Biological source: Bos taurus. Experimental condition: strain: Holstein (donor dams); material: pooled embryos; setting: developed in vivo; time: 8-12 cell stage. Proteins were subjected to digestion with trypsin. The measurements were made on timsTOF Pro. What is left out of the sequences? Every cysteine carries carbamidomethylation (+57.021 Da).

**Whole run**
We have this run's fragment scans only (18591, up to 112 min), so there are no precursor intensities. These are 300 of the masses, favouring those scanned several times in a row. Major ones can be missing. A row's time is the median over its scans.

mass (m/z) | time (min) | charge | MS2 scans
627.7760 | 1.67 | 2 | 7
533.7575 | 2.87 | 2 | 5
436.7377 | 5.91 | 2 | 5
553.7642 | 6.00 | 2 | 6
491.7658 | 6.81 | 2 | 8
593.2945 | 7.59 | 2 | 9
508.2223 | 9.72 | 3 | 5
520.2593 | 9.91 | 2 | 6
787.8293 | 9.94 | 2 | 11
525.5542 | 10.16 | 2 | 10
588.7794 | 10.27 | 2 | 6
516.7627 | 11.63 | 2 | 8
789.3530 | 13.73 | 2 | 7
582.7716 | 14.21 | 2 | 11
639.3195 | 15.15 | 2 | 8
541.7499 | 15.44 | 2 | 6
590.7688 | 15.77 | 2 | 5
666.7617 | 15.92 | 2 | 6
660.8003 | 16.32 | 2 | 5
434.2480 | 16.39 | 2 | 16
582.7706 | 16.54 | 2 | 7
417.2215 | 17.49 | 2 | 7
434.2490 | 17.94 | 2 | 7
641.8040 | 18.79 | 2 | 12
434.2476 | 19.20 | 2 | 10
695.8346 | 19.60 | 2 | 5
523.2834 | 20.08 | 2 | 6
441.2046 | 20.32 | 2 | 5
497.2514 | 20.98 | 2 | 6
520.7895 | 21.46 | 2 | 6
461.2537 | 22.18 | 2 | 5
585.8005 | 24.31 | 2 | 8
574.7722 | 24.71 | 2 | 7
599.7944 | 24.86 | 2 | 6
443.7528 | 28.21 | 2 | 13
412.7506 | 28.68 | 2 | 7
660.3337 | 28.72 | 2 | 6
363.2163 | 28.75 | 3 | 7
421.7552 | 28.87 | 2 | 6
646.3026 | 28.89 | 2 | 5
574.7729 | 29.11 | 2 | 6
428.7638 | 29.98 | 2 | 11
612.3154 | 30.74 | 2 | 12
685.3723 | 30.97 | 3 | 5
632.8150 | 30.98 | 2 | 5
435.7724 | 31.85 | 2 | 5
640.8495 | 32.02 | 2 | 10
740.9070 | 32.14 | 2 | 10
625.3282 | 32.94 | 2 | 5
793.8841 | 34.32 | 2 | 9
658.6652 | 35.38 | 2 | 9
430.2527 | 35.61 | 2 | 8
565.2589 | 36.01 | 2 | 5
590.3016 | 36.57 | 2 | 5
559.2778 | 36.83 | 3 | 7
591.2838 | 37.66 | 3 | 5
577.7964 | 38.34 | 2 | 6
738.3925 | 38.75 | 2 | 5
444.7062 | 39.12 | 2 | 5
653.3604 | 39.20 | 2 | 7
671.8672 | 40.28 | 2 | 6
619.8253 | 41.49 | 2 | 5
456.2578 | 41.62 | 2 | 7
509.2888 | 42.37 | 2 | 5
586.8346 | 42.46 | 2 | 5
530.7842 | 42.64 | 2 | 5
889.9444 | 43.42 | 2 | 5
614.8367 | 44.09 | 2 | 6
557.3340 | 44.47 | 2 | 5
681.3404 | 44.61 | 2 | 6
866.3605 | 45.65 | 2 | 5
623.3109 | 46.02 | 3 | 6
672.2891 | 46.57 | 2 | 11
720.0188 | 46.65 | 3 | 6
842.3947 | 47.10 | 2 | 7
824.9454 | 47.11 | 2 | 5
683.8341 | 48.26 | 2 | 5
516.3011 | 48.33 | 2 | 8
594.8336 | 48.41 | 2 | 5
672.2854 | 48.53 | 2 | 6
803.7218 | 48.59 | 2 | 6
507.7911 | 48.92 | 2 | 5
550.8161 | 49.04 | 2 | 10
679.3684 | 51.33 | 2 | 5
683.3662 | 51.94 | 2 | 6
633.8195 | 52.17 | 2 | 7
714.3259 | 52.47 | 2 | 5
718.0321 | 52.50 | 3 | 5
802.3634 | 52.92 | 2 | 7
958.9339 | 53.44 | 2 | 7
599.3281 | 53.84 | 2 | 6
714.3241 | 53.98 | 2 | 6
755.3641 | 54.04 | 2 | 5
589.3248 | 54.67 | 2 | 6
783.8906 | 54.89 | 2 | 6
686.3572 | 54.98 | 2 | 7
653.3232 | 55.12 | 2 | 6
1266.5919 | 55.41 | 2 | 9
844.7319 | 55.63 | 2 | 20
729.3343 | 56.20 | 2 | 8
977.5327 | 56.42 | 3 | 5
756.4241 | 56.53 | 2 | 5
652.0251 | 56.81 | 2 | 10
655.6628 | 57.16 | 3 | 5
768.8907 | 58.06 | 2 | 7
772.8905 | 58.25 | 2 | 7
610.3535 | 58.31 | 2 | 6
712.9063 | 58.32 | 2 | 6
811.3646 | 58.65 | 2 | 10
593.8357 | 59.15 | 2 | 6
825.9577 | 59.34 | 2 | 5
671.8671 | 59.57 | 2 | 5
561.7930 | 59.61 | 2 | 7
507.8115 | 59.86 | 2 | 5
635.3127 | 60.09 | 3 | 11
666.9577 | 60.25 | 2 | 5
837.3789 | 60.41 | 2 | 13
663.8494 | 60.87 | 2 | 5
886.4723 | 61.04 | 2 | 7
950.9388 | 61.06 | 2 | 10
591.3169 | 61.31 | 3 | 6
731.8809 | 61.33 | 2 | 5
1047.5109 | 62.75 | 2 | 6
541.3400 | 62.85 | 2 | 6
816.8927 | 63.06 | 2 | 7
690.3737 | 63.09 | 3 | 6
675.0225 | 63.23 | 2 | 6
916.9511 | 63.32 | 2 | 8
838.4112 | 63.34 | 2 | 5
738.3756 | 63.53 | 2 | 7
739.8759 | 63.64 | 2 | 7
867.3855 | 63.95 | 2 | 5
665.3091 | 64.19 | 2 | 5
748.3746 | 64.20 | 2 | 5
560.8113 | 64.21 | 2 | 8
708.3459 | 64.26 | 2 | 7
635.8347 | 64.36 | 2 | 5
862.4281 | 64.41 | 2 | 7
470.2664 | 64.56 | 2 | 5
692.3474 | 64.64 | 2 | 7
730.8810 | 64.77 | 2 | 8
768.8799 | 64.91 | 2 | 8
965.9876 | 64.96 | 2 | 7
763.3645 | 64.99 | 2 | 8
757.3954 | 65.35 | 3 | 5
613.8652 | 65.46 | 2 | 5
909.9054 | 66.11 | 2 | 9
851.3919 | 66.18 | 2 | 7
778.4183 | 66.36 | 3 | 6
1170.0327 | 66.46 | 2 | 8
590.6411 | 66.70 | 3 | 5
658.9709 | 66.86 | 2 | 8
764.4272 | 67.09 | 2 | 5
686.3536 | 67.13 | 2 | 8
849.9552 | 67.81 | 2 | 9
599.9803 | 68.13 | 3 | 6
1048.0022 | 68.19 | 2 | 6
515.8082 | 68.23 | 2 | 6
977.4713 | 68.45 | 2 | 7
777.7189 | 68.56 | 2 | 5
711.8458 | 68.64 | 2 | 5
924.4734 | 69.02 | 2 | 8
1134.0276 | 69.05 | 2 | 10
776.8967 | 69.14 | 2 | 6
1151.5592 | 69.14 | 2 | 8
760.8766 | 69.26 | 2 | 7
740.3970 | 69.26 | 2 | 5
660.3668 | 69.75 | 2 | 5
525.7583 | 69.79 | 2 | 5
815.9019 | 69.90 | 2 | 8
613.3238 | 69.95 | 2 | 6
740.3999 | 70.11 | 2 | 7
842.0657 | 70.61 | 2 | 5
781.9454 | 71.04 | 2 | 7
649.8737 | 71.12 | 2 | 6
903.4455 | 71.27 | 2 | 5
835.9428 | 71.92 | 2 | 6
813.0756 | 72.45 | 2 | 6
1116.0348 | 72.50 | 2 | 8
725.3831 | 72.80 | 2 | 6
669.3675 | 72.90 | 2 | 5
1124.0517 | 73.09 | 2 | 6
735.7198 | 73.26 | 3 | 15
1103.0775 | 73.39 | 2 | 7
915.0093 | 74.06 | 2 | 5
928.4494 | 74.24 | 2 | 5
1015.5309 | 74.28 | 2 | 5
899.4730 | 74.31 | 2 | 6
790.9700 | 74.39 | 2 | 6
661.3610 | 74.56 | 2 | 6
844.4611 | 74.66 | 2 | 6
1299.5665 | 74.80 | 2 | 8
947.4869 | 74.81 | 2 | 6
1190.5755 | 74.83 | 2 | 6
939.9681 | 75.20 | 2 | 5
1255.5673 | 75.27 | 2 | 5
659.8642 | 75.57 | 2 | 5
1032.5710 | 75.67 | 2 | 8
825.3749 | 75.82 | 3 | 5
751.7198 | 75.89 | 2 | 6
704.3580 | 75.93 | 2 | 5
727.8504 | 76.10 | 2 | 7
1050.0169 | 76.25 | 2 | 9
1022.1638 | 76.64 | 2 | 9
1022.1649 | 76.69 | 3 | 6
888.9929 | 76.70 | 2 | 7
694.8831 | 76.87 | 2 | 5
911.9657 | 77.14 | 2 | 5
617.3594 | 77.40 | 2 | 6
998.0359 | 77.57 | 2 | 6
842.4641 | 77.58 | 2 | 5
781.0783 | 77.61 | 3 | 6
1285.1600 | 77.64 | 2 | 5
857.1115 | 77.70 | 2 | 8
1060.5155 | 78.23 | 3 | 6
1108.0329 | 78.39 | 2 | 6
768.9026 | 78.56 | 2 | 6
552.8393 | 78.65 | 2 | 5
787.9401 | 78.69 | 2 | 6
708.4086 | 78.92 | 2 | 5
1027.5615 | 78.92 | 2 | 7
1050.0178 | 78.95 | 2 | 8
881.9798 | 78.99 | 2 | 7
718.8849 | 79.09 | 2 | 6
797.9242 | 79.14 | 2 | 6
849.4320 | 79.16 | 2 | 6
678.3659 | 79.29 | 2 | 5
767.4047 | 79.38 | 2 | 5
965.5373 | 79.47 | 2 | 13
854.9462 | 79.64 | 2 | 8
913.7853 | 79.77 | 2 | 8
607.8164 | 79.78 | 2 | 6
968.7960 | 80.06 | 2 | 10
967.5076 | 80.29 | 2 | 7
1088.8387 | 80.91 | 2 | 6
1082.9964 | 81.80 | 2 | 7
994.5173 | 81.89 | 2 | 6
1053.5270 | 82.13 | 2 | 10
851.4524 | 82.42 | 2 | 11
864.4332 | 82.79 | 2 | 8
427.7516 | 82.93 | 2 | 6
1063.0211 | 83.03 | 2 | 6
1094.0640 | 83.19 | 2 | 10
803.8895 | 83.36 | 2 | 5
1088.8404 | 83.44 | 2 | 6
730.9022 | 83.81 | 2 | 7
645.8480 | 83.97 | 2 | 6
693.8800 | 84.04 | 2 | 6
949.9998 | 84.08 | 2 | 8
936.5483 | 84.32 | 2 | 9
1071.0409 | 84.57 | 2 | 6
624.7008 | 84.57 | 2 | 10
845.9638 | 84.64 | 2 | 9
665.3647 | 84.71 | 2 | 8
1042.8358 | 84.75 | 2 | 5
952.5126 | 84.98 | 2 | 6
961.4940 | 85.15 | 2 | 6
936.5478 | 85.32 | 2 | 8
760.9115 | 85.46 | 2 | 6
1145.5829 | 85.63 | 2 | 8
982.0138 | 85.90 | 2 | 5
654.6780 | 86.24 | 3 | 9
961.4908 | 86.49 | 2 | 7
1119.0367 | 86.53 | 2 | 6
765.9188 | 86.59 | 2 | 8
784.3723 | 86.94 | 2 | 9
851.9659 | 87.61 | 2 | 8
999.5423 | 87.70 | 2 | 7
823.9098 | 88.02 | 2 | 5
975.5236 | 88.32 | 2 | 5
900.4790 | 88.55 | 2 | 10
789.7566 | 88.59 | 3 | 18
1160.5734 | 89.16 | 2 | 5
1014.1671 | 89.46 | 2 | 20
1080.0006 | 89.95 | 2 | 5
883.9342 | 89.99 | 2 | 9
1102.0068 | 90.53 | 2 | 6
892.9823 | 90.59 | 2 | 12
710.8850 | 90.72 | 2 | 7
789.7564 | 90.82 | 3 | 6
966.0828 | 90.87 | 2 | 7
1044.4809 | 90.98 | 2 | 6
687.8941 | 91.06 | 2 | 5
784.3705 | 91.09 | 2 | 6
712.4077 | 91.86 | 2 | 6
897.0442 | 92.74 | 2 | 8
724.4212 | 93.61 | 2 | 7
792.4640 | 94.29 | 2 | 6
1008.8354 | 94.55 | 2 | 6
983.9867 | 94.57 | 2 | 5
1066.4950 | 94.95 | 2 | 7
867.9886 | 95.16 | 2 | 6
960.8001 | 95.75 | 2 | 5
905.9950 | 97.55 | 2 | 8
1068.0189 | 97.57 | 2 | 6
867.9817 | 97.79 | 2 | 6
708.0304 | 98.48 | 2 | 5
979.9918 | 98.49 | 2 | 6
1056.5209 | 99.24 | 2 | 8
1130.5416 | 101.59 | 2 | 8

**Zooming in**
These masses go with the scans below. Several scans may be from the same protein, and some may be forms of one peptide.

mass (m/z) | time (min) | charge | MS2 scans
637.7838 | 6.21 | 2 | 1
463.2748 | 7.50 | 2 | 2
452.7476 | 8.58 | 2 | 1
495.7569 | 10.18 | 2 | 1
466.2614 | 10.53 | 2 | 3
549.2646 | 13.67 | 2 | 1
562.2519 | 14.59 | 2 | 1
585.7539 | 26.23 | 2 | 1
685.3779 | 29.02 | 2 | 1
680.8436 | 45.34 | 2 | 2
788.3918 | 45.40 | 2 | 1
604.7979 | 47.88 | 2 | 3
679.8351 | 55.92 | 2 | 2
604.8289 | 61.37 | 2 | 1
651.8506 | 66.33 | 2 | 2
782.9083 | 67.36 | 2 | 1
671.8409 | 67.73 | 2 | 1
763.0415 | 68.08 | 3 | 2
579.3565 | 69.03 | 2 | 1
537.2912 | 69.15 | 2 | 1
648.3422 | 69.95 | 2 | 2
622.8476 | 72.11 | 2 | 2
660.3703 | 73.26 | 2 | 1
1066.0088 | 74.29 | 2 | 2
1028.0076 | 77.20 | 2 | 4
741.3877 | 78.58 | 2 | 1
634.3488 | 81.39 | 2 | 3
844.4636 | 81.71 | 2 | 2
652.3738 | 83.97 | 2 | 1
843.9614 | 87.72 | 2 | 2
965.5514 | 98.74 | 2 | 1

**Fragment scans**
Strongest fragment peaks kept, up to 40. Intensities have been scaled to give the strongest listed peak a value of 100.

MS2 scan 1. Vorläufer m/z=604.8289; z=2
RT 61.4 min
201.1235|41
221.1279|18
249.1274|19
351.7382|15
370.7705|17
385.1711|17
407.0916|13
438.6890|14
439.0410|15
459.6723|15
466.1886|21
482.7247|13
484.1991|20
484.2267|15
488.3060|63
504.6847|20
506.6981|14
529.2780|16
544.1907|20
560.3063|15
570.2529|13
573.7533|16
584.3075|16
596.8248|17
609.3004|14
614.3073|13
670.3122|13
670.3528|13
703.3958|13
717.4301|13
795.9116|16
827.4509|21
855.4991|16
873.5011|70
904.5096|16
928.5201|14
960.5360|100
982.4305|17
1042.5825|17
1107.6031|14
Candidate peptides:
1. TFSGLSQDLLK (near certain, 99%)
Peak annotations: 221.1279 a2 | 488.3060 y4 | 703.3958 y6 | 855.4991 y8-H2O | 873.5011 y8 | 960.5360 y9 | 1107.6031 y10

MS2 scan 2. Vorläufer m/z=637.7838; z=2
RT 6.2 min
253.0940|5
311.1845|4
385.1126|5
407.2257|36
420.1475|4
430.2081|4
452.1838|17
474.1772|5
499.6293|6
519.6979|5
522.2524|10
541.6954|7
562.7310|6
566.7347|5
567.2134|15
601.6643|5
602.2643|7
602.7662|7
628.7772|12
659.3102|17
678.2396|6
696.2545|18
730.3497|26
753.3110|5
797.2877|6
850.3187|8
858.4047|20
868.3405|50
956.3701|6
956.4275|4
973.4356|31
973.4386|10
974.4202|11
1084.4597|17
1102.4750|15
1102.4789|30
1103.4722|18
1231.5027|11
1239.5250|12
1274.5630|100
Candidate peptides:
1. ATEDGAAHDPYK (near certain, 99%)
Peak annotations: 407.2257 y3 | 474.1772 b5 | 522.2524 y4 | 602.2643 y11(2+) | 602.7662 y11(2+)+i | 628.7772 prec-H2O(2+) | 659.3102 y5 | 730.3497 y6 | 753.3110 b8 | 850.3187 b9-H2O | 858.4047 y8 | 868.3405 b9 | 973.4386 y9 | 1084.4597 y10-H2O | 1102.4789 y10 | 1274.5630 prec

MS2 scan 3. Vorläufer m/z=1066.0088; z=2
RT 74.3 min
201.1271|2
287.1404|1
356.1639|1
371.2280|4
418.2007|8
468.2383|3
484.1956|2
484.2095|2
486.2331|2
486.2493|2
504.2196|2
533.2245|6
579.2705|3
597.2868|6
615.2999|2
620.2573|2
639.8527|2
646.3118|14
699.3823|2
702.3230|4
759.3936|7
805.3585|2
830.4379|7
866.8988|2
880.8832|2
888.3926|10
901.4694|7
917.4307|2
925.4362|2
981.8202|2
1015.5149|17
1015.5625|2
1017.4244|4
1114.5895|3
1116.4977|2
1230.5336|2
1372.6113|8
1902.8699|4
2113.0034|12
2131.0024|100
Candidate peptides:
1. DLGLSESGEEVNAAILDEGGR (near certain, 99%)
Peak annotations: 201.1271 a2 | 371.2280 int(LGLS) | 418.2007 y4 | 468.2383 b5-H2O | 486.2493 b5 | 533.2245 y5 | 597.2868 b6-H2O | 615.2999 b6 | 646.3118 y6 | 702.3230 b7 | 759.3936 y7 | 830.4379 y8 | 866.8988 y17(2+) | 888.3926 b9 | 901.4694 y9 | 1015.5149 y10 | 1017.4244 b10 | 1114.5895 y11 | 1116.4977 b11 | 1230.5336 b12 | 1372.6113 b14 | 1902.8699 y19 | 2131.0024 prec

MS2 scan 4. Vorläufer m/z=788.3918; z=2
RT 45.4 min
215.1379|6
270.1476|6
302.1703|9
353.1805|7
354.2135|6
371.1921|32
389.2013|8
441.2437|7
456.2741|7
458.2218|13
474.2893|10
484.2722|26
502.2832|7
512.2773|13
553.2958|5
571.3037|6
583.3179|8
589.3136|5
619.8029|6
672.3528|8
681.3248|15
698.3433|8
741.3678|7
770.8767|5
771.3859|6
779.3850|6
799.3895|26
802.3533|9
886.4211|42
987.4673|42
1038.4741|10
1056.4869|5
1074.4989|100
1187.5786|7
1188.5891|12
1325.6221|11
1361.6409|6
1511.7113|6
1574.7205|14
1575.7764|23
Candidate peptides:
1. TLSSISTSTDAASVVH (near certain, 99%)
Peak annotations: 215.1379 b2 | 302.1703 b3 | 354.2135 y3 | 371.1921 b4-H2O | 389.2013 b4 | 441.2437 y4 | 474.2893 a5 | 484.2722 b5-H2O | 502.2832 b5 | 512.2773 y5 | 571.3037 b6-H2O | 583.3179 y6 | 589.3136 b6 | 672.3528 b7-H2O | 681.3248 y14(2+) | 698.3433 y7 | 779.3850 prec-H2O(2+) | 799.3895 y8 | 886.4211 y9 | 987.4673 y10 | 1056.4869 y11-H2O | 1074.4989 y11 | 1187.5786 y12 | 1361.6409 y14 | 1575.7764 prec

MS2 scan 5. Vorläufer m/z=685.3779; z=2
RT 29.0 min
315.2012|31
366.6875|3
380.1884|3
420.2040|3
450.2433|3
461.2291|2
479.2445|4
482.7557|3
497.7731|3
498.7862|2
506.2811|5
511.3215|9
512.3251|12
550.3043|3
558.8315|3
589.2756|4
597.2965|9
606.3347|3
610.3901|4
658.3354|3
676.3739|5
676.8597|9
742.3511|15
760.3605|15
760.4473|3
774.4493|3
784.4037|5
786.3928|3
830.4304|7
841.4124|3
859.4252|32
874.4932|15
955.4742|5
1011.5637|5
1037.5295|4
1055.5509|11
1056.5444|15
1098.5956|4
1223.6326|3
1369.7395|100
Candidate peptides:
1. GTISHTYVPVPAK (near certain, 99%)
Peak annotations: 315.2012 y3 | 497.7731 y9-NH3(2+) | 506.2811 y9(2+) | 511.3215 y5 | 597.2965 b6 | 606.3347 y11(2+) | 610.3901 y6 | 676.3739 prec-H2O(2+) | 676.8597 prec-NH3(2+) | 742.3511 b7-H2O | 760.3605 b7 | 841.4124 b8-H2O | 859.4252 b8 | 874.4932 y8 | 1011.5637 y9 | 1037.5295 b10-H2O | 1055.5509 b10 | 1098.5956 y10 | 1223.6326 b12 | 1369.7395 prec

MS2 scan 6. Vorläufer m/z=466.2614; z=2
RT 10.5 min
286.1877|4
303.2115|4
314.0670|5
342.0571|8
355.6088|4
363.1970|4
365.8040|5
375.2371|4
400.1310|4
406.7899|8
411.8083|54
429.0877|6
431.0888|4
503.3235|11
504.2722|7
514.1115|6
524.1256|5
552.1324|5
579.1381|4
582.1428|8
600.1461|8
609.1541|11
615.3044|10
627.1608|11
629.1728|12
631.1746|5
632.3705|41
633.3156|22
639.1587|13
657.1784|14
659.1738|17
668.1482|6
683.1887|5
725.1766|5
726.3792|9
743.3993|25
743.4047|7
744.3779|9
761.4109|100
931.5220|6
Candidate peptides:
1. GIEESLRK (near certain, 99%)
Peak annotations: 286.1877 y2-NH3 | 303.2115 y2 | 503.3235 y4 | 632.3705 y5 | 743.4047 y6-H2O | 744.3779 y6-NH3 | 761.4109 y6 | 931.5220 prec

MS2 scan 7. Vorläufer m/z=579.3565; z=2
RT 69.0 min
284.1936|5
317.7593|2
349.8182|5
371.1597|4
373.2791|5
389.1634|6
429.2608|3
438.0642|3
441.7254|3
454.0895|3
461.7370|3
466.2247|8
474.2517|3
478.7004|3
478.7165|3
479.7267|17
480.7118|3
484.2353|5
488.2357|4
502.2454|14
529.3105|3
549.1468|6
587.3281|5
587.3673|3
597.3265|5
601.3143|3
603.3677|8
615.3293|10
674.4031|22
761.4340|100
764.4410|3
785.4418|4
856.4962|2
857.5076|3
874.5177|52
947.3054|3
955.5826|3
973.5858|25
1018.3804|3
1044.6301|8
Candidate peptides:
1. LAVISATEILK (near certain, 99%)
Peak annotations: 284.1936 b3 | 373.2791 y3 | 389.1634 int(SATE) | 603.3677 y5 | 674.4031 y6 | 761.4340 y7 | 785.4418 b8 | 874.5177 y8 | 955.5826 y9-H2O | 973.5858 y9 | 1044.6301 y10

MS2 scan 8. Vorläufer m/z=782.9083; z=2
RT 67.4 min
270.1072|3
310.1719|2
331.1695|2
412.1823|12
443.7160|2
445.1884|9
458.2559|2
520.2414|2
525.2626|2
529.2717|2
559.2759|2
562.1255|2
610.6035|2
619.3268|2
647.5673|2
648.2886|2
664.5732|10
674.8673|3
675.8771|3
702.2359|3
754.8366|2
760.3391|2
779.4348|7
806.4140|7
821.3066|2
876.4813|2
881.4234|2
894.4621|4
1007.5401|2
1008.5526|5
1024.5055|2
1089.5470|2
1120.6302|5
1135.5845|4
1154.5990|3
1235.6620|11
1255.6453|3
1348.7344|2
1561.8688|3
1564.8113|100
Candidate peptides:
1. SEIDLLDIRAEYK (near certain, 99%)
Peak annotations: 310.1719 y2 | 445.1884 b4 | 619.3268 b11-H2O(2+) | 674.8673 y11(2+) | 779.4348 y6 | 894.4621 y7 | 1007.5401 y8 | 1120.6302 y9 | 1235.6620 y10 | 1255.6453 b11 | 1348.7344 y11 | 1564.8113 prec

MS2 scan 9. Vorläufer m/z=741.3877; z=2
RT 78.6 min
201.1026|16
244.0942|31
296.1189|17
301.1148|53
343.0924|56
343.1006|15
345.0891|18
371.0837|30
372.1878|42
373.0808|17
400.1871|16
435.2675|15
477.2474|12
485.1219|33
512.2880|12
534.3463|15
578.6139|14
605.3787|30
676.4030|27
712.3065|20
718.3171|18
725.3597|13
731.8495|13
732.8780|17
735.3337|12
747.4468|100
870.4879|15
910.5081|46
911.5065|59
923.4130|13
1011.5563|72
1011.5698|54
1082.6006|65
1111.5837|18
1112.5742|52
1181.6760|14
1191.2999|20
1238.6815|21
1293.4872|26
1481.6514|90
Candidate peptides:
1. NEGVATYAAAVLFR (near certain, 99%)
Peak annotations: 244.0942 b2 | 301.1148 b3 | 372.1878 a4 | 400.1871 b4 | 435.2675 y3 | 534.3463 y4 | 605.3787 y5 | 676.4030 y6 | 718.3171 b7-NH3 | 732.8780 prec-NH3(2+) | 735.3337 b7 | 747.4468 y7 | 910.5081 y8 | 1011.5563 y9 | 1082.6006 y10 | 1181.6760 y11 | 1238.6815 y12

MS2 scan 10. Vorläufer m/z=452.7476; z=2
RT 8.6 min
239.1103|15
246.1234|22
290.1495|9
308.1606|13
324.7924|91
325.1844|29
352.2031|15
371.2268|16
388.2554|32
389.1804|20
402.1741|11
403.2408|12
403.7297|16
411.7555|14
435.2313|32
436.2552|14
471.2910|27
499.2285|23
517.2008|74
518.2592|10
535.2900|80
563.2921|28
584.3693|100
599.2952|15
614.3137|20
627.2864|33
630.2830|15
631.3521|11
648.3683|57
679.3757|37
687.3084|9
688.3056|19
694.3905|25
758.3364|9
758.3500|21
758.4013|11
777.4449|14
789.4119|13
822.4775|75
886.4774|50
Candidate peptides:
1. QQIM[+15.9949]QLK (near certain, 98%)
Peak annotations: 239.1103 b2-H2O | 352.2031 b3-H2O | 371.2268 y3-NH3 | 388.2554 y3 | 471.2910 y4-CH4SO | 499.2285 b4-H2O | 518.2592 y4-NH3 | 535.2900 y4 | 627.2864 b5-H2O | 631.3521 y5-NH3 | 648.3683 y5 | 694.3905 b6-CH4SO | 758.4013 b6

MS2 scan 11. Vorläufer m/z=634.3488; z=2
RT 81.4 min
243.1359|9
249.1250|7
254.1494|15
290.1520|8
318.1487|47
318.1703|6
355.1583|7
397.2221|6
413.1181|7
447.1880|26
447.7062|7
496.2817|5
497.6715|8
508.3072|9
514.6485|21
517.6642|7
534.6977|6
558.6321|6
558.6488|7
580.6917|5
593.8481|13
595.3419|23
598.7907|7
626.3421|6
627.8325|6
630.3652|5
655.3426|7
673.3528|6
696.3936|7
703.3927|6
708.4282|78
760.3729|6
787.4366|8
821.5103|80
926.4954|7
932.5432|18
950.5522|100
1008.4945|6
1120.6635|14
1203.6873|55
Candidate peptides:
1. M[+15.9949]GIEILSFTIK (near certain, 99%)
Peak annotations: 254.1494 b3-CH4SO | 290.1520 a3 | 318.1487 b3 | 447.1880 b4 | 508.3072 y4 | 595.3419 y5 | 655.3426 b6-H2O | 673.3528 b6 | 696.3936 b7-CH4SO | 708.4282 y6 | 821.5103 y7 | 932.5432 y8-H2O | 950.5522 y8 | 1008.4945 b9 | 1120.6635 y10

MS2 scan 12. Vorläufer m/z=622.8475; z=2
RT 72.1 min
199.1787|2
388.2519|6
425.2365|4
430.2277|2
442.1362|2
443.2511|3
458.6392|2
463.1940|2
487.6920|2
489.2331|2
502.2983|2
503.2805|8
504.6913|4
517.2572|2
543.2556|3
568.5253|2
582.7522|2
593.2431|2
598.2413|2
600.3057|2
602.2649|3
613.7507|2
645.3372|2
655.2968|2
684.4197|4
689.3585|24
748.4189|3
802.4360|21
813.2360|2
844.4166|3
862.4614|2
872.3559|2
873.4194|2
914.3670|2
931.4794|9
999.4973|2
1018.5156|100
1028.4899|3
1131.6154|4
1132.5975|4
Candidate peptides:
1. LISELWDAGIK (near certain, 99%)
Peak annotations: 199.1787 a2 | 388.2519 y4 | 425.2365 b4-H2O | 443.2511 b4 | 503.2805 y5 | 689.3585 y6 | 802.4360 y7 | 931.4794 y8 | 1018.5156 y9 | 1131.6154 y10

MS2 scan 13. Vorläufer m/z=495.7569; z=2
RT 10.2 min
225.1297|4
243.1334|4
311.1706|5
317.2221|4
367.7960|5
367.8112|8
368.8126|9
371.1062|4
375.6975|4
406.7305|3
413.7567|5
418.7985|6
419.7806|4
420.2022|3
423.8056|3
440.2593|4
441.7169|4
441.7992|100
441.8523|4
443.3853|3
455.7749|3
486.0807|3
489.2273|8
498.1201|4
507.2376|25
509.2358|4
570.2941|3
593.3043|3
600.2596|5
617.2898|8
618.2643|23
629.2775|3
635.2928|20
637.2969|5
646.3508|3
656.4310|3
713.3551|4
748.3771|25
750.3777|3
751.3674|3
Candidate peptides:
1. ELLQSSGEK (near certain, 99%)
Peak annotations: 243.1334 b2 | 420.2022 y4 | 489.2273 y5-H2O | 507.2376 y5 | 617.2898 y6-H2O | 618.2643 y6-NH3 | 635.2928 y6 | 748.3771 y7

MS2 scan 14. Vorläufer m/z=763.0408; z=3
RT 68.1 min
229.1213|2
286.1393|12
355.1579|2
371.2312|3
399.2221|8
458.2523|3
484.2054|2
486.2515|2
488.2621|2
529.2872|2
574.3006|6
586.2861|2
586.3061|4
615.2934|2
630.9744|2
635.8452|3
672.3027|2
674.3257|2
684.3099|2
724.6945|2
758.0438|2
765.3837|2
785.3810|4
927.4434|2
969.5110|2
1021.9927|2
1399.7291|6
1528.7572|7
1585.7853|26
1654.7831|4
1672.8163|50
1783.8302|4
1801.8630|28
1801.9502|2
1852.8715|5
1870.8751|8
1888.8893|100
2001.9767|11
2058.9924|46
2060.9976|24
Compared with scan 3, the neutral mass is about 156.10 Da heavier. Shared peaks include that scan's b5 and b6. Moved by the same mass: scan 3's y4 to 574.3006 (y5 here), y19 to 2058.9924 (y20 here).
Candidate peptides:
1. DLGLSESGEEVNAAILDEGGRR (near certain, 99%)
Peak annotations: 229.1213 b2 | 286.1393 b3 | 399.2221 b4 | 458.2523 y8(2+) | 486.2515 b5 | 529.2872 y10(2+) | 574.3006 y5 | 586.3061 y11(2+) | 615.2934 b6 | 635.8452 y12(2+) | 672.3027 y6-NH3 | 684.3099 b7-H2O | 724.6945 y21(3+) | 785.3810 y7-NH3 | 969.5110 y9-NH3 | 1399.7291 y13 | 1528.7572 y14 | 1585.7853 y15 | 1654.7831 y16-H2O | 1672.8163 y16 | 1783.8302 y17-H2O | 1801.8630 y17 | 1870.8751 y18-H2O | 1888.8893 y18 | 2001.9767 y19 | 2058.9924 y20

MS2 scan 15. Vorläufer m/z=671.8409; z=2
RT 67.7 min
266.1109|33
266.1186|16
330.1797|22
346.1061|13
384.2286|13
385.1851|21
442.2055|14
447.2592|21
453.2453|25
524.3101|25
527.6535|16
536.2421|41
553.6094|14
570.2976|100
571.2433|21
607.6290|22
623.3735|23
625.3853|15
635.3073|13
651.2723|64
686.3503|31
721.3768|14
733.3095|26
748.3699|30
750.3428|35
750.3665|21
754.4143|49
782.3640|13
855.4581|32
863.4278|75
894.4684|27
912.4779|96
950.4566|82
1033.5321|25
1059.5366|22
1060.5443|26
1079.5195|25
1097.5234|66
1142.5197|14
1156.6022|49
Candidate peptides:
1. EGPFGTMVYTIK (near certain, 99%)
Peak annotations: 266.1109 b3-H2O | 524.3101 y4 | 570.2976 y10-NH3(2+) | 571.2433 b6-H2O | 623.3735 y5 | 754.4143 y6 | 855.4581 y7 | 894.4684 y8-H2O | 912.4779 y8 | 1059.5366 y9 | 1060.5443 y9+i | 1156.6022 y10

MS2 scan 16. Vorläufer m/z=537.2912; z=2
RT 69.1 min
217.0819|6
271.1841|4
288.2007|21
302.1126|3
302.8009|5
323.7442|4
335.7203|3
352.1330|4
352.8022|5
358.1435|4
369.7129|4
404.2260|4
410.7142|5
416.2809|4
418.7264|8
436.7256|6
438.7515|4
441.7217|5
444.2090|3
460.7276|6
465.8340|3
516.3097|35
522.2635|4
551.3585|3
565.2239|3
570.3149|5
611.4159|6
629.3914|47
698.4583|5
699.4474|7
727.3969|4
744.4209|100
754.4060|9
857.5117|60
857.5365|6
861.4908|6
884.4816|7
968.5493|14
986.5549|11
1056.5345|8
Relative to scan 8, the neutral mass is about 491.23 Da lighter. Shifted by that mass: that scan's y6 to 288.2007 (y2 here), y8 to 516.3097 (y4 here), y9 to 629.3914 (y5 here), y10 to 744.4209 (y6 here), y11 to 857.5117 (y7 here).
Candidate peptides:
1. SEIDLLDIR (near certain, 99%)
Peak annotations: 217.0819 b2 | 288.2007 y2 | 516.3097 y4 | 629.3914 y5 | 727.3969 y6-NH3 | 744.4209 y6 | 857.5117 y7 | 968.5493 y8-H2O | 986.5549 y8

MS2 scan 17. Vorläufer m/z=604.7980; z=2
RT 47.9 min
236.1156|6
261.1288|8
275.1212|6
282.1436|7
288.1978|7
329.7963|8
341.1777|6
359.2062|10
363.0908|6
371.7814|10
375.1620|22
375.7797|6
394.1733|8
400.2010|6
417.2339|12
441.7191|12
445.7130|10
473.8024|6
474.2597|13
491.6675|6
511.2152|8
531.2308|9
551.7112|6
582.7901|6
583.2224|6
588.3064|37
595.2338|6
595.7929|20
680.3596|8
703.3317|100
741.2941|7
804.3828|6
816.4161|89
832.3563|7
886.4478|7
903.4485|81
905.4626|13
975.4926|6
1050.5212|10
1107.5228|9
Candidate peptides:
1. TGFSLDNGELR (near certain, 99%)
Peak annotations: 288.1978 y2 | 375.1620 b4-H2O | 400.2010 y7-NH3(2+) | 474.2597 y4 | 588.3064 y5 | 595.7929 prec-H2O(2+) | 703.3317 y6 | 816.4161 y7 | 903.4485 y8 | 1050.5212 y9 | 1107.5228 y10

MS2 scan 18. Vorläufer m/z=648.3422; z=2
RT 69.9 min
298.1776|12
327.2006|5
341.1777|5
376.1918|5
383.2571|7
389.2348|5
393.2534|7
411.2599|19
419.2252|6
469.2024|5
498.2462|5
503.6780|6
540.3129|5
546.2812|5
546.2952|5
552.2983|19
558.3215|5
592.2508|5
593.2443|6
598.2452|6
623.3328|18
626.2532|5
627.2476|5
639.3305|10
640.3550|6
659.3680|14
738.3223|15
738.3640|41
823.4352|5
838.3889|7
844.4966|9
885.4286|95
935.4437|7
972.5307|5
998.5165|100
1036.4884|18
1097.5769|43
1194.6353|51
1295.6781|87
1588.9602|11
Candidate peptides:
1. TPVLFDAYEIK (near certain, 99%)
Peak annotations: 298.1776 b3 | 389.2348 y3 | 393.2534 b4-H2O | 411.2599 b4 | 540.3129 b5-H2O | 552.2983 y4 | 558.3215 b5 | 623.3328 y5 | 639.3305 prec-H2O(2+) | 738.3640 y6 | 885.4286 y7 | 998.5165 y8 | 1036.4884 b9 | 1097.5769 y9 | 1194.6353 y10 | 1295.6781 prec

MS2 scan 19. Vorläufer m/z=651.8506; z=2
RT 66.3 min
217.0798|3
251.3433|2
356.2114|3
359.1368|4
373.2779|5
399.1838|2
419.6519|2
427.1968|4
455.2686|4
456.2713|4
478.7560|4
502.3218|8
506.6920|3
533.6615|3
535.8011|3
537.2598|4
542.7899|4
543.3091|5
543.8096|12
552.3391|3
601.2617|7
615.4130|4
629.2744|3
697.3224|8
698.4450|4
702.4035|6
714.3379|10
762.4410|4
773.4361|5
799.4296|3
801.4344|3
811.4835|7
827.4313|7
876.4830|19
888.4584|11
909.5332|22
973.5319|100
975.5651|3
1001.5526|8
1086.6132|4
Candidate peptides:
1. TDLPNM[+15.9949]LEILK (near certain, 99%)
Peak annotations: 217.0798 b2 | 359.1368 int(PNM[+15.9949]) | 373.2779 y3 | 478.7560 y8-NH3(2+) | 502.3218 y4 | 543.8096 y9(2+) | 601.2617 int(PNM[+15.9949]LE) | 615.4130 y5 | 762.4410 y6 | 876.4830 y7 | 909.5332 y8-CH4SO | 973.5319 y8 | 1086.6132 y9

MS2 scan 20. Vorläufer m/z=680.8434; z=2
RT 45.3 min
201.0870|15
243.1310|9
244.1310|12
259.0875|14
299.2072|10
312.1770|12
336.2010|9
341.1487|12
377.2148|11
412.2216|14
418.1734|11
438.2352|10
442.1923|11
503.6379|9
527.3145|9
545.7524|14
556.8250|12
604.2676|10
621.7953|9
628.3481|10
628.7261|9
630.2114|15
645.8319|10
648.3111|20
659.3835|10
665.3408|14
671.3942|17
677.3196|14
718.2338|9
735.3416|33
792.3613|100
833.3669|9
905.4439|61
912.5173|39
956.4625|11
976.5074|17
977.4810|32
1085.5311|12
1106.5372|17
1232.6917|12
Candidate peptides:
1. AALEALGSCLNNK (very likely, 90%)
Peak annotations: 244.1310 y2-NH3 | 418.1734 int(LGSC) | 438.2352 b5-H2O | 648.3111 y5 | 735.3416 y6 | 792.3613 y7 | 905.4439 y8

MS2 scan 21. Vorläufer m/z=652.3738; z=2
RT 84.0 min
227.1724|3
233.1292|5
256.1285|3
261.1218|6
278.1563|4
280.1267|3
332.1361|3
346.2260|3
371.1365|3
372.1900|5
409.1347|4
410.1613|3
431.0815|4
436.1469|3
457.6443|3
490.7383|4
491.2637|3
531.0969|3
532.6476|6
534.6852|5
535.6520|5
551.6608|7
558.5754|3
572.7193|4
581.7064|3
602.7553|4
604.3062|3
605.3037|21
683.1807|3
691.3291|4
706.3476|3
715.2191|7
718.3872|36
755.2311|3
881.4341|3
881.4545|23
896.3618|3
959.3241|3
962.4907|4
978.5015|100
Candidate peptides:
1. LLVPYLMEAVR (near certain, 99%)
Peak annotations: 227.1724 b2 | 233.1292 int(PY-CO) | 261.1218 int(PY) | 605.3037 y5 | 718.3872 y6 | 881.4545 y7 | 978.5015 y8

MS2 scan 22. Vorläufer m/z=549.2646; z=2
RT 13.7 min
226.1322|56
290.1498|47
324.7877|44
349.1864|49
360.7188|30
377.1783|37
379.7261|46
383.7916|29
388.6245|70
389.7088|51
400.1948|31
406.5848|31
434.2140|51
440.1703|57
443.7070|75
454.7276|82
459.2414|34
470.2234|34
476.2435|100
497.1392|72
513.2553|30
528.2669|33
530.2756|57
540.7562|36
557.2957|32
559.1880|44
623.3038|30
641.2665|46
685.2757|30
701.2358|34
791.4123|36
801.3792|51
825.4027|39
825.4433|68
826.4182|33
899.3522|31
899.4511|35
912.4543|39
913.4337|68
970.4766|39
Candidate peptides:
1. QGSTTFVSDR (near certain, 99%)
Peak annotations: 290.1498 y2 | 377.1783 y3 | 476.2435 y4 | 540.7562 prec-NH3(2+) | 623.3038 y5 | 825.4027 y7 | 912.4543 y8

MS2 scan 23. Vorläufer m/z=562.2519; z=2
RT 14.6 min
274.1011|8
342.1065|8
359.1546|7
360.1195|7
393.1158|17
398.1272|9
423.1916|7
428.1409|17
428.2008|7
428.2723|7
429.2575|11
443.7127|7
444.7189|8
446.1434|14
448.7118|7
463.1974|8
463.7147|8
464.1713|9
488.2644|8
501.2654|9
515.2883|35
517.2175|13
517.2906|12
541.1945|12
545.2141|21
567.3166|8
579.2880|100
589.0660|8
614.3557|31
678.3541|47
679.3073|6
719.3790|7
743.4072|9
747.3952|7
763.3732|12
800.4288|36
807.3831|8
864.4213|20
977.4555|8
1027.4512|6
Candidate peptides:
1. SGDGEVSGLM[+15.9949]R (very likely, 90%)
Peak annotations: 428.1409 b5-H2O | 446.1434 b5 | 515.2883 y5-CH4SO | 517.2175 a6 | 545.2141 b6 | 579.2880 y5 | 614.3557 y6-CH4SO | 678.3541 y6 | 807.3831 y7 | 864.4213 y8

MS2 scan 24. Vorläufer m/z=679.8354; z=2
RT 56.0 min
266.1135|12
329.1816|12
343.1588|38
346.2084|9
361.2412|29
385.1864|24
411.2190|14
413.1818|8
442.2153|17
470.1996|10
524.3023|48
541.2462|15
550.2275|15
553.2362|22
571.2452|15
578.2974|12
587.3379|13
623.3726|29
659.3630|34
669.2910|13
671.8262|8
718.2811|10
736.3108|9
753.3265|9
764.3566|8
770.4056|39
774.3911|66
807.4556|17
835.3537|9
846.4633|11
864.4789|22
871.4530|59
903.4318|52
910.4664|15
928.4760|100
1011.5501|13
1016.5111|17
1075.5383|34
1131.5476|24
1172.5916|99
Against scan 15, this peptide measures about 15.99 Da heavier. The peaks in common include scan 15's y4 and y5. Shifted by that mass: scan 15's y6 to 770.4056, y7 to 871.4530, y8 to 928.4760, y9 to 1075.5383, y10 to 1172.5916.
Candidate peptides:
1. EGPFGTM[+15.9949]VYTIK (near certain, 99%)
Peak annotations: 266.1135 b3-H2O | 361.2412 y3 | 413.1818 b4-H2O | 470.1996 b5-H2O | 524.3023 y4 | 550.2275 int(PFGTM[+15.9949]) | 571.2452 b6-H2O | 623.3726 y5 | 718.2811 b7-H2O | 770.4056 y6 | 807.4556 y7-CH4SO | 835.3537 b8 | 864.4789 y8-CH4SO | 871.4530 y7 | 910.4664 y8-H2O | 928.4760 y8 | 1075.5383 y9 | 1172.5916 y10

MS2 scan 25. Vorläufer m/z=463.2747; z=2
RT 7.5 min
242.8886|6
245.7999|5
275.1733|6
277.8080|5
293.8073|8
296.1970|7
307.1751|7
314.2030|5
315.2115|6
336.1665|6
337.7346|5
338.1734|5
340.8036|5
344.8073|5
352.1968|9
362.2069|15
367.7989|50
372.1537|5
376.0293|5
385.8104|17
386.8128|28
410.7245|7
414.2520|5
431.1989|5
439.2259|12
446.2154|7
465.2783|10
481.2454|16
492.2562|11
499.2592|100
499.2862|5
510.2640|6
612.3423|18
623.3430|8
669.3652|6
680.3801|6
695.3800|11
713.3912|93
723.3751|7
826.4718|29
Candidate peptides:
1. VLTIHSAGK (near certain, 99%)
Peak annotations: 275.1733 y3 | 296.1970 b3-H2O | 314.2030 b3 | 352.1968 int(TIH) | 362.2069 y4 | 439.2259 int(TIHS) | 465.2783 int(LTIH) | 481.2454 y5-H2O | 499.2592 y5 | 612.3423 y6 | 695.3800 y7-H2O | 713.3912 y7 | 826.4718 y8

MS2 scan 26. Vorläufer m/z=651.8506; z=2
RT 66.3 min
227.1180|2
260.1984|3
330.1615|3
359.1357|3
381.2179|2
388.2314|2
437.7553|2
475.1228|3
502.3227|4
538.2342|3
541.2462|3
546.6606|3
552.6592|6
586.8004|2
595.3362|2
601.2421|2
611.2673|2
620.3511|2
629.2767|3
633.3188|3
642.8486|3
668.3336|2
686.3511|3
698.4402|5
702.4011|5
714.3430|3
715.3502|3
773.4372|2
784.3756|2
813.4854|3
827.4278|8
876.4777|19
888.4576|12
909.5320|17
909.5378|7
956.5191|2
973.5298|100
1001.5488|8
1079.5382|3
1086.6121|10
Same precursor as scan 19 and at about the same time. The peaks in common include scan 19's y4, y7, y8 and y9.
Candidate peptides:
1. TDLPNM[+15.9949]LEILK (near certain, 99%)
Peak annotations: 260.1984 y2 | 330.1615 b3 | 359.1357 int(PNM[+15.9949]) | 502.3227 y4 | 642.8486 prec-H2O(2+) | 698.4402 y6-CH4SO | 714.3430 int(PNM[+15.9949]LEI) | 876.4777 y7 | 909.5320 y8-CH4SO | 973.5298 y8 | 1086.6121 y9

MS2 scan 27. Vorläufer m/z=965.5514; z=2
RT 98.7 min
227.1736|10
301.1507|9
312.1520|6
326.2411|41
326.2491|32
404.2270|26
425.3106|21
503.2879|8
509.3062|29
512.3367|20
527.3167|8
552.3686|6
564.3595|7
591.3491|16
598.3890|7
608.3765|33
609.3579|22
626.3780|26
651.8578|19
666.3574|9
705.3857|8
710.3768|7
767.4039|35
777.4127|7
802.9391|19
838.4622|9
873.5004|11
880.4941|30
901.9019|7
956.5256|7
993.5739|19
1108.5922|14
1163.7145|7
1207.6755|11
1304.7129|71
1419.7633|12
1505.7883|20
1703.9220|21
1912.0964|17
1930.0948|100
Candidate peptides:
1. LLVVSNPVDILTYVAWK (very likely, 90%)
2. LIVVSNPVDILTYVAWK (long shot, 10%)
The sequence fits with Ile and with Leu.
Peak annotations (top candidate): 227.1736 b2 | 301.1507 int(VSN) | 312.1520 int(PVD) | 326.2411 b3 | 404.2270 y3 | 425.3106 b4 | 503.2879 y4 | 512.3367 b5 | 598.3890 a6 | 608.3765 b6-H2O | 609.3579 b6-NH3 | 626.3780 b6 | 666.3574 y5 | 767.4039 y6 | 802.9391 y14(2+) | 880.4941 y7 | 956.5256 prec-H2O(2+) | 993.5739 y8 | 1108.5922 y9 | 1163.7145 b11 | 1207.6755 y10 | 1304.7129 y11 | 1505.7883 y13 | 1703.9220 y15 | 1930.0948 prec

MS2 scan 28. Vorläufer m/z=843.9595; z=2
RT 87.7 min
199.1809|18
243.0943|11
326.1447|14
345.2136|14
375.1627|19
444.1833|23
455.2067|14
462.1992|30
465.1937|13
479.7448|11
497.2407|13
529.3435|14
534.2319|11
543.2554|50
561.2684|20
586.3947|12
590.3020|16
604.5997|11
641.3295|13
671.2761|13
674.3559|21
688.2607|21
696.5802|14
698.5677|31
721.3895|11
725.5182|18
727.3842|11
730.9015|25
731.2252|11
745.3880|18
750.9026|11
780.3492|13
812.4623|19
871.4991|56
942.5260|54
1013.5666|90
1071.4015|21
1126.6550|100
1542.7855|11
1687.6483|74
Candidate peptides:
1. NIM[+15.9949]SVLAADNLLAGLR (very likely, 90%)
Peak annotations: 375.1627 b3 | 444.1833 b4-H2O | 462.1992 b4 | 529.3435 y5 | 543.2554 b5-H2O | 561.2684 b5 | 674.3559 b6 | 721.3895 y14-H2O(2+) | 727.3842 b7-H2O | 745.3880 b7 | 871.4991 y8 | 942.5260 y9 | 1013.5666 y10 | 1126.6550 y11

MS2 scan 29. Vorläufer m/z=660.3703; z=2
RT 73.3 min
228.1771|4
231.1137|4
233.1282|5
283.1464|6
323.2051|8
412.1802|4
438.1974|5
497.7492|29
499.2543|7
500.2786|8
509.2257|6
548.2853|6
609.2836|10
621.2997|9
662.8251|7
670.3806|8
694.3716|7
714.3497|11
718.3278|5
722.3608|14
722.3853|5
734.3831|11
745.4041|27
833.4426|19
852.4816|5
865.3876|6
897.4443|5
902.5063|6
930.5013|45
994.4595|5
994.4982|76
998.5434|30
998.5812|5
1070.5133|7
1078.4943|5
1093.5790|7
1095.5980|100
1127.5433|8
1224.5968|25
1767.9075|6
Compared with scan 21, this peptide measures about 15.99 Da heavier. Moved by the same mass: scan 21's y5 to 621.2997, y6 to 734.3831, y7 to 897.4443, y8 to 994.4982.
Candidate peptides:
1. LLVPYLM[+15.9949]EAVR (near certain, 99%)
Peak annotations: 497.7492 y8(2+) | 621.2997 y5 | 670.3806 y6-CH4SO | 734.3831 y6 | 833.4426 y7-CH4SO | 897.4443 y7 | 930.5013 y8-CH4SO | 994.4982 y8

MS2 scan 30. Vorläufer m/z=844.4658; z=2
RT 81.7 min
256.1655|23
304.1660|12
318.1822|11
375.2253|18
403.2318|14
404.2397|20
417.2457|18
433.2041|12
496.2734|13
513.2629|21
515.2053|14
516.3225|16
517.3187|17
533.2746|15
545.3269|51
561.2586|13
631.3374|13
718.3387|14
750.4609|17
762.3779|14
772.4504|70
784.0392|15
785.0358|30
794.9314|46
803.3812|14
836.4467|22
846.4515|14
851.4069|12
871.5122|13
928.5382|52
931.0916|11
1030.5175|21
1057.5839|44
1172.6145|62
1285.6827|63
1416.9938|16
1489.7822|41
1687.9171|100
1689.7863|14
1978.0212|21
Candidate peptides:
1. VVGFIDEGVNIGLEVK (near certain, 99%)
Peak annotations: 256.1655 b3 | 304.1660 int(VGF) | 318.1822 int(GFI) | 375.2253 y3 | 403.2318 b4 | 417.2457 int(VGFI) | 433.2041 int(GFID) | 516.3225 b5 | 545.3269 y5 | 631.3374 b6 | 772.4504 y7 | 794.9314 y15(2+) | 871.5122 y8 | 928.5382 y9 | 1030.5175 b10 | 1057.5839 y10 | 1172.6145 y11 | 1285.6827 y12 | 1489.7822 y14 | 1687.9171 prec

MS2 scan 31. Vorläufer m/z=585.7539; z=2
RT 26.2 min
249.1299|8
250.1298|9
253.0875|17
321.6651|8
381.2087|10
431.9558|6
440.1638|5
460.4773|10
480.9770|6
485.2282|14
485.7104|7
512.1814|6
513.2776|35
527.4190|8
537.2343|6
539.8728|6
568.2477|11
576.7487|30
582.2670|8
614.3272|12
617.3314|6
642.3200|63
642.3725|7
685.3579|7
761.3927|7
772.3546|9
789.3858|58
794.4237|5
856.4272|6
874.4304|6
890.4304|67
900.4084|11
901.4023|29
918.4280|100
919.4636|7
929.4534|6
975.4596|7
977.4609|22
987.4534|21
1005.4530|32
Candidate peptides:
1. QRIDEFESM[+15.9949] (near certain, 99%)
Peak annotations: 253.0875 y2 | 321.6651 b5(2+) | 513.2776 b4 | 576.7487 prec-H2O(2+) | 614.3272 a5 | 642.3200 b5 | 761.3927 a6 | 772.3546 b6-NH3 | 789.3858 b6 | 890.4304 a7 | 900.4084 b7-H2O | 901.4023 b7-NH3 | 918.4280 b7 | 987.4534 b8-H2O | 1005.4530 b8

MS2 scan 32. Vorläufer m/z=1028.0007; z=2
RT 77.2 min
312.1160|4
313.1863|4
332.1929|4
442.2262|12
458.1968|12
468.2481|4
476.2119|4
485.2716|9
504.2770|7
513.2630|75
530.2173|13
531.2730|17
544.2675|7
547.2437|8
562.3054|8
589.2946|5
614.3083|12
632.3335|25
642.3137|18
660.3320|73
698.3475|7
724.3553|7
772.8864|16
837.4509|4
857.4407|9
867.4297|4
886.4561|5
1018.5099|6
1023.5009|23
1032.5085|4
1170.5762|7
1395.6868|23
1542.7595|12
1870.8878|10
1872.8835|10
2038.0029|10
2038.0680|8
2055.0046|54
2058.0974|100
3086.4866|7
Candidate peptides:
1. ALQEAFPGAFGELYTQNAK (very likely, 90%)
Peak annotations: 313.1863 b3 | 332.1929 y3 | 442.2262 b4 | 476.2119 int(QEAF) | 485.2716 a5 | 513.2630 b5 | 544.2675 y5-NH3 | 632.3335 a6 | 642.3137 b6-H2O | 660.3320 b6 | 698.3475 y13(2+) | 724.3553 y6 | 837.4509 y7 | 867.4297 b9-H2O | 1023.5009 y9 | 1032.5085 b10 | 1170.5762 y10 | 1395.6868 y13 | 1542.7595 y14 | 1870.8878 y17 | 2055.0046 prec

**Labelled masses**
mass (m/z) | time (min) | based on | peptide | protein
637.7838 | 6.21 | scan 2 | ATEDGAAHDPYK | OSBP
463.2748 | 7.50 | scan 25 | VLTIHSAGK | PARP16
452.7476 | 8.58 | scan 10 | QQIM[+15.9949]QLK | GPC1
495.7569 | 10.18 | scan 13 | ELLQSSGEK | PARP16
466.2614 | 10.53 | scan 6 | GIEESLRK | HADH
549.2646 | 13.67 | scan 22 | QGSTTFVSDR | VCAN
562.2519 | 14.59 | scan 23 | SGDGEVSGLM[+15.9949]R | TRIM28
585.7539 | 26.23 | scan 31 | QRIDEFESM[+15.9949] | MSN (or a close relative)
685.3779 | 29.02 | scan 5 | GTISHTYVPVPAK | ST3GAL1
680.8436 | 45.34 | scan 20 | AALEALGSCLNNK | SHMT2
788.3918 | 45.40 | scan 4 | TLSSISTSTDAASVVH | HADH
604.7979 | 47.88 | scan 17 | TGFSLDNGELR | NSFL1C
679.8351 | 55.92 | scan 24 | EGPFGTM[+15.9949]VYTIK | TIMP3
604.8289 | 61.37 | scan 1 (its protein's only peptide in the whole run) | TFSGLSQDLLK | CAPRIN2 (rests on one peptide)
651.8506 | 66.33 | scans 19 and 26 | TDLPNM[+15.9949]LEILK | MTFR1
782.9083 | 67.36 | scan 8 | SEIDLLDIRAEYK | ANXA11
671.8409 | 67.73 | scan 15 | EGPFGTMVYTIK | TIMP3
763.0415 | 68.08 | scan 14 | DLGLSESGEEVNAAILDEGGRR | PDIA4
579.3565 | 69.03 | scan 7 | LAVISATEILK | DNAJC13
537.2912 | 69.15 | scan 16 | SEIDLLDIR | ANXA11 (or a close relative)
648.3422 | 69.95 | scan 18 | TPVLFDAYEIK | ANXA11
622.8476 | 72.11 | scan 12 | LISELWDAGIK | HARS1
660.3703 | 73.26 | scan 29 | LLVPYLM[+15.9949]EAVR | HADH
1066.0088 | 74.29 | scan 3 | DLGLSESGEEVNAAILDEGGR | PDIA4
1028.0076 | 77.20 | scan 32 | ALQEAFPGAFGELYTQNAK | GPC1
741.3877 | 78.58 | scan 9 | NEGVATYAAAVLFR | CTNNB1
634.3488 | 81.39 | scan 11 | M[+15.9949]GIEILSFTIK | FLOT2
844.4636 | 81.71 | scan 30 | VVGFIDEGVNIGLEVK | SHMT2
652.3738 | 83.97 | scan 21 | LLVPYLMEAVR | HADH
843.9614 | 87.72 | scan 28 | NIM[+15.9949]SVLAADNLLAGLR | GRHPR
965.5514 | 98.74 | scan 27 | LLVVSNPVDILTYVAWK | LDHA (or a close relative)

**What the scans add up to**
- Scans 3 and 14: 2 peptides of Protein disulfide-isomerase A4 (PDIA4, Q29RV1). These scans cover residues 462-483 of its 643 residues.
- Scans 4, 6, 21 and 29: 3 peptides of Hydroxyacyl-coenzyme A dehydrogenase, mitochondrial (HADH, F1N338). These scans cover residues 69-76, 96-111 and 222-232 of its 314 residues.
- Scans 8, 16 and 18: 3 peptides of Annexin A11 (ANXA11, P27214). These scans cover residues 270-280 and 460-472 of its 503 residues. 1 of the peptides could also come from a close relative.
- Scans 10 and 32: 2 peptides of Glypican-1 (GPC1, G3X745). These scans cover residues 121-139 and 455-461 of its 559 residues.
- Scans 13 and 25: 2 peptides of Poly [ADP-ribose] polymerase (PARP16, A0A3Q1M0E5). These scans cover residues 134-142 and 158-166 of its 386 residues.
- Scans 20 and 30: 2 peptides of Serine hydroxymethyltransferase, mitochondrial (SHMT2, Q3SZ20). These scans cover residues 83-95 and 444-459 of its 504 residues.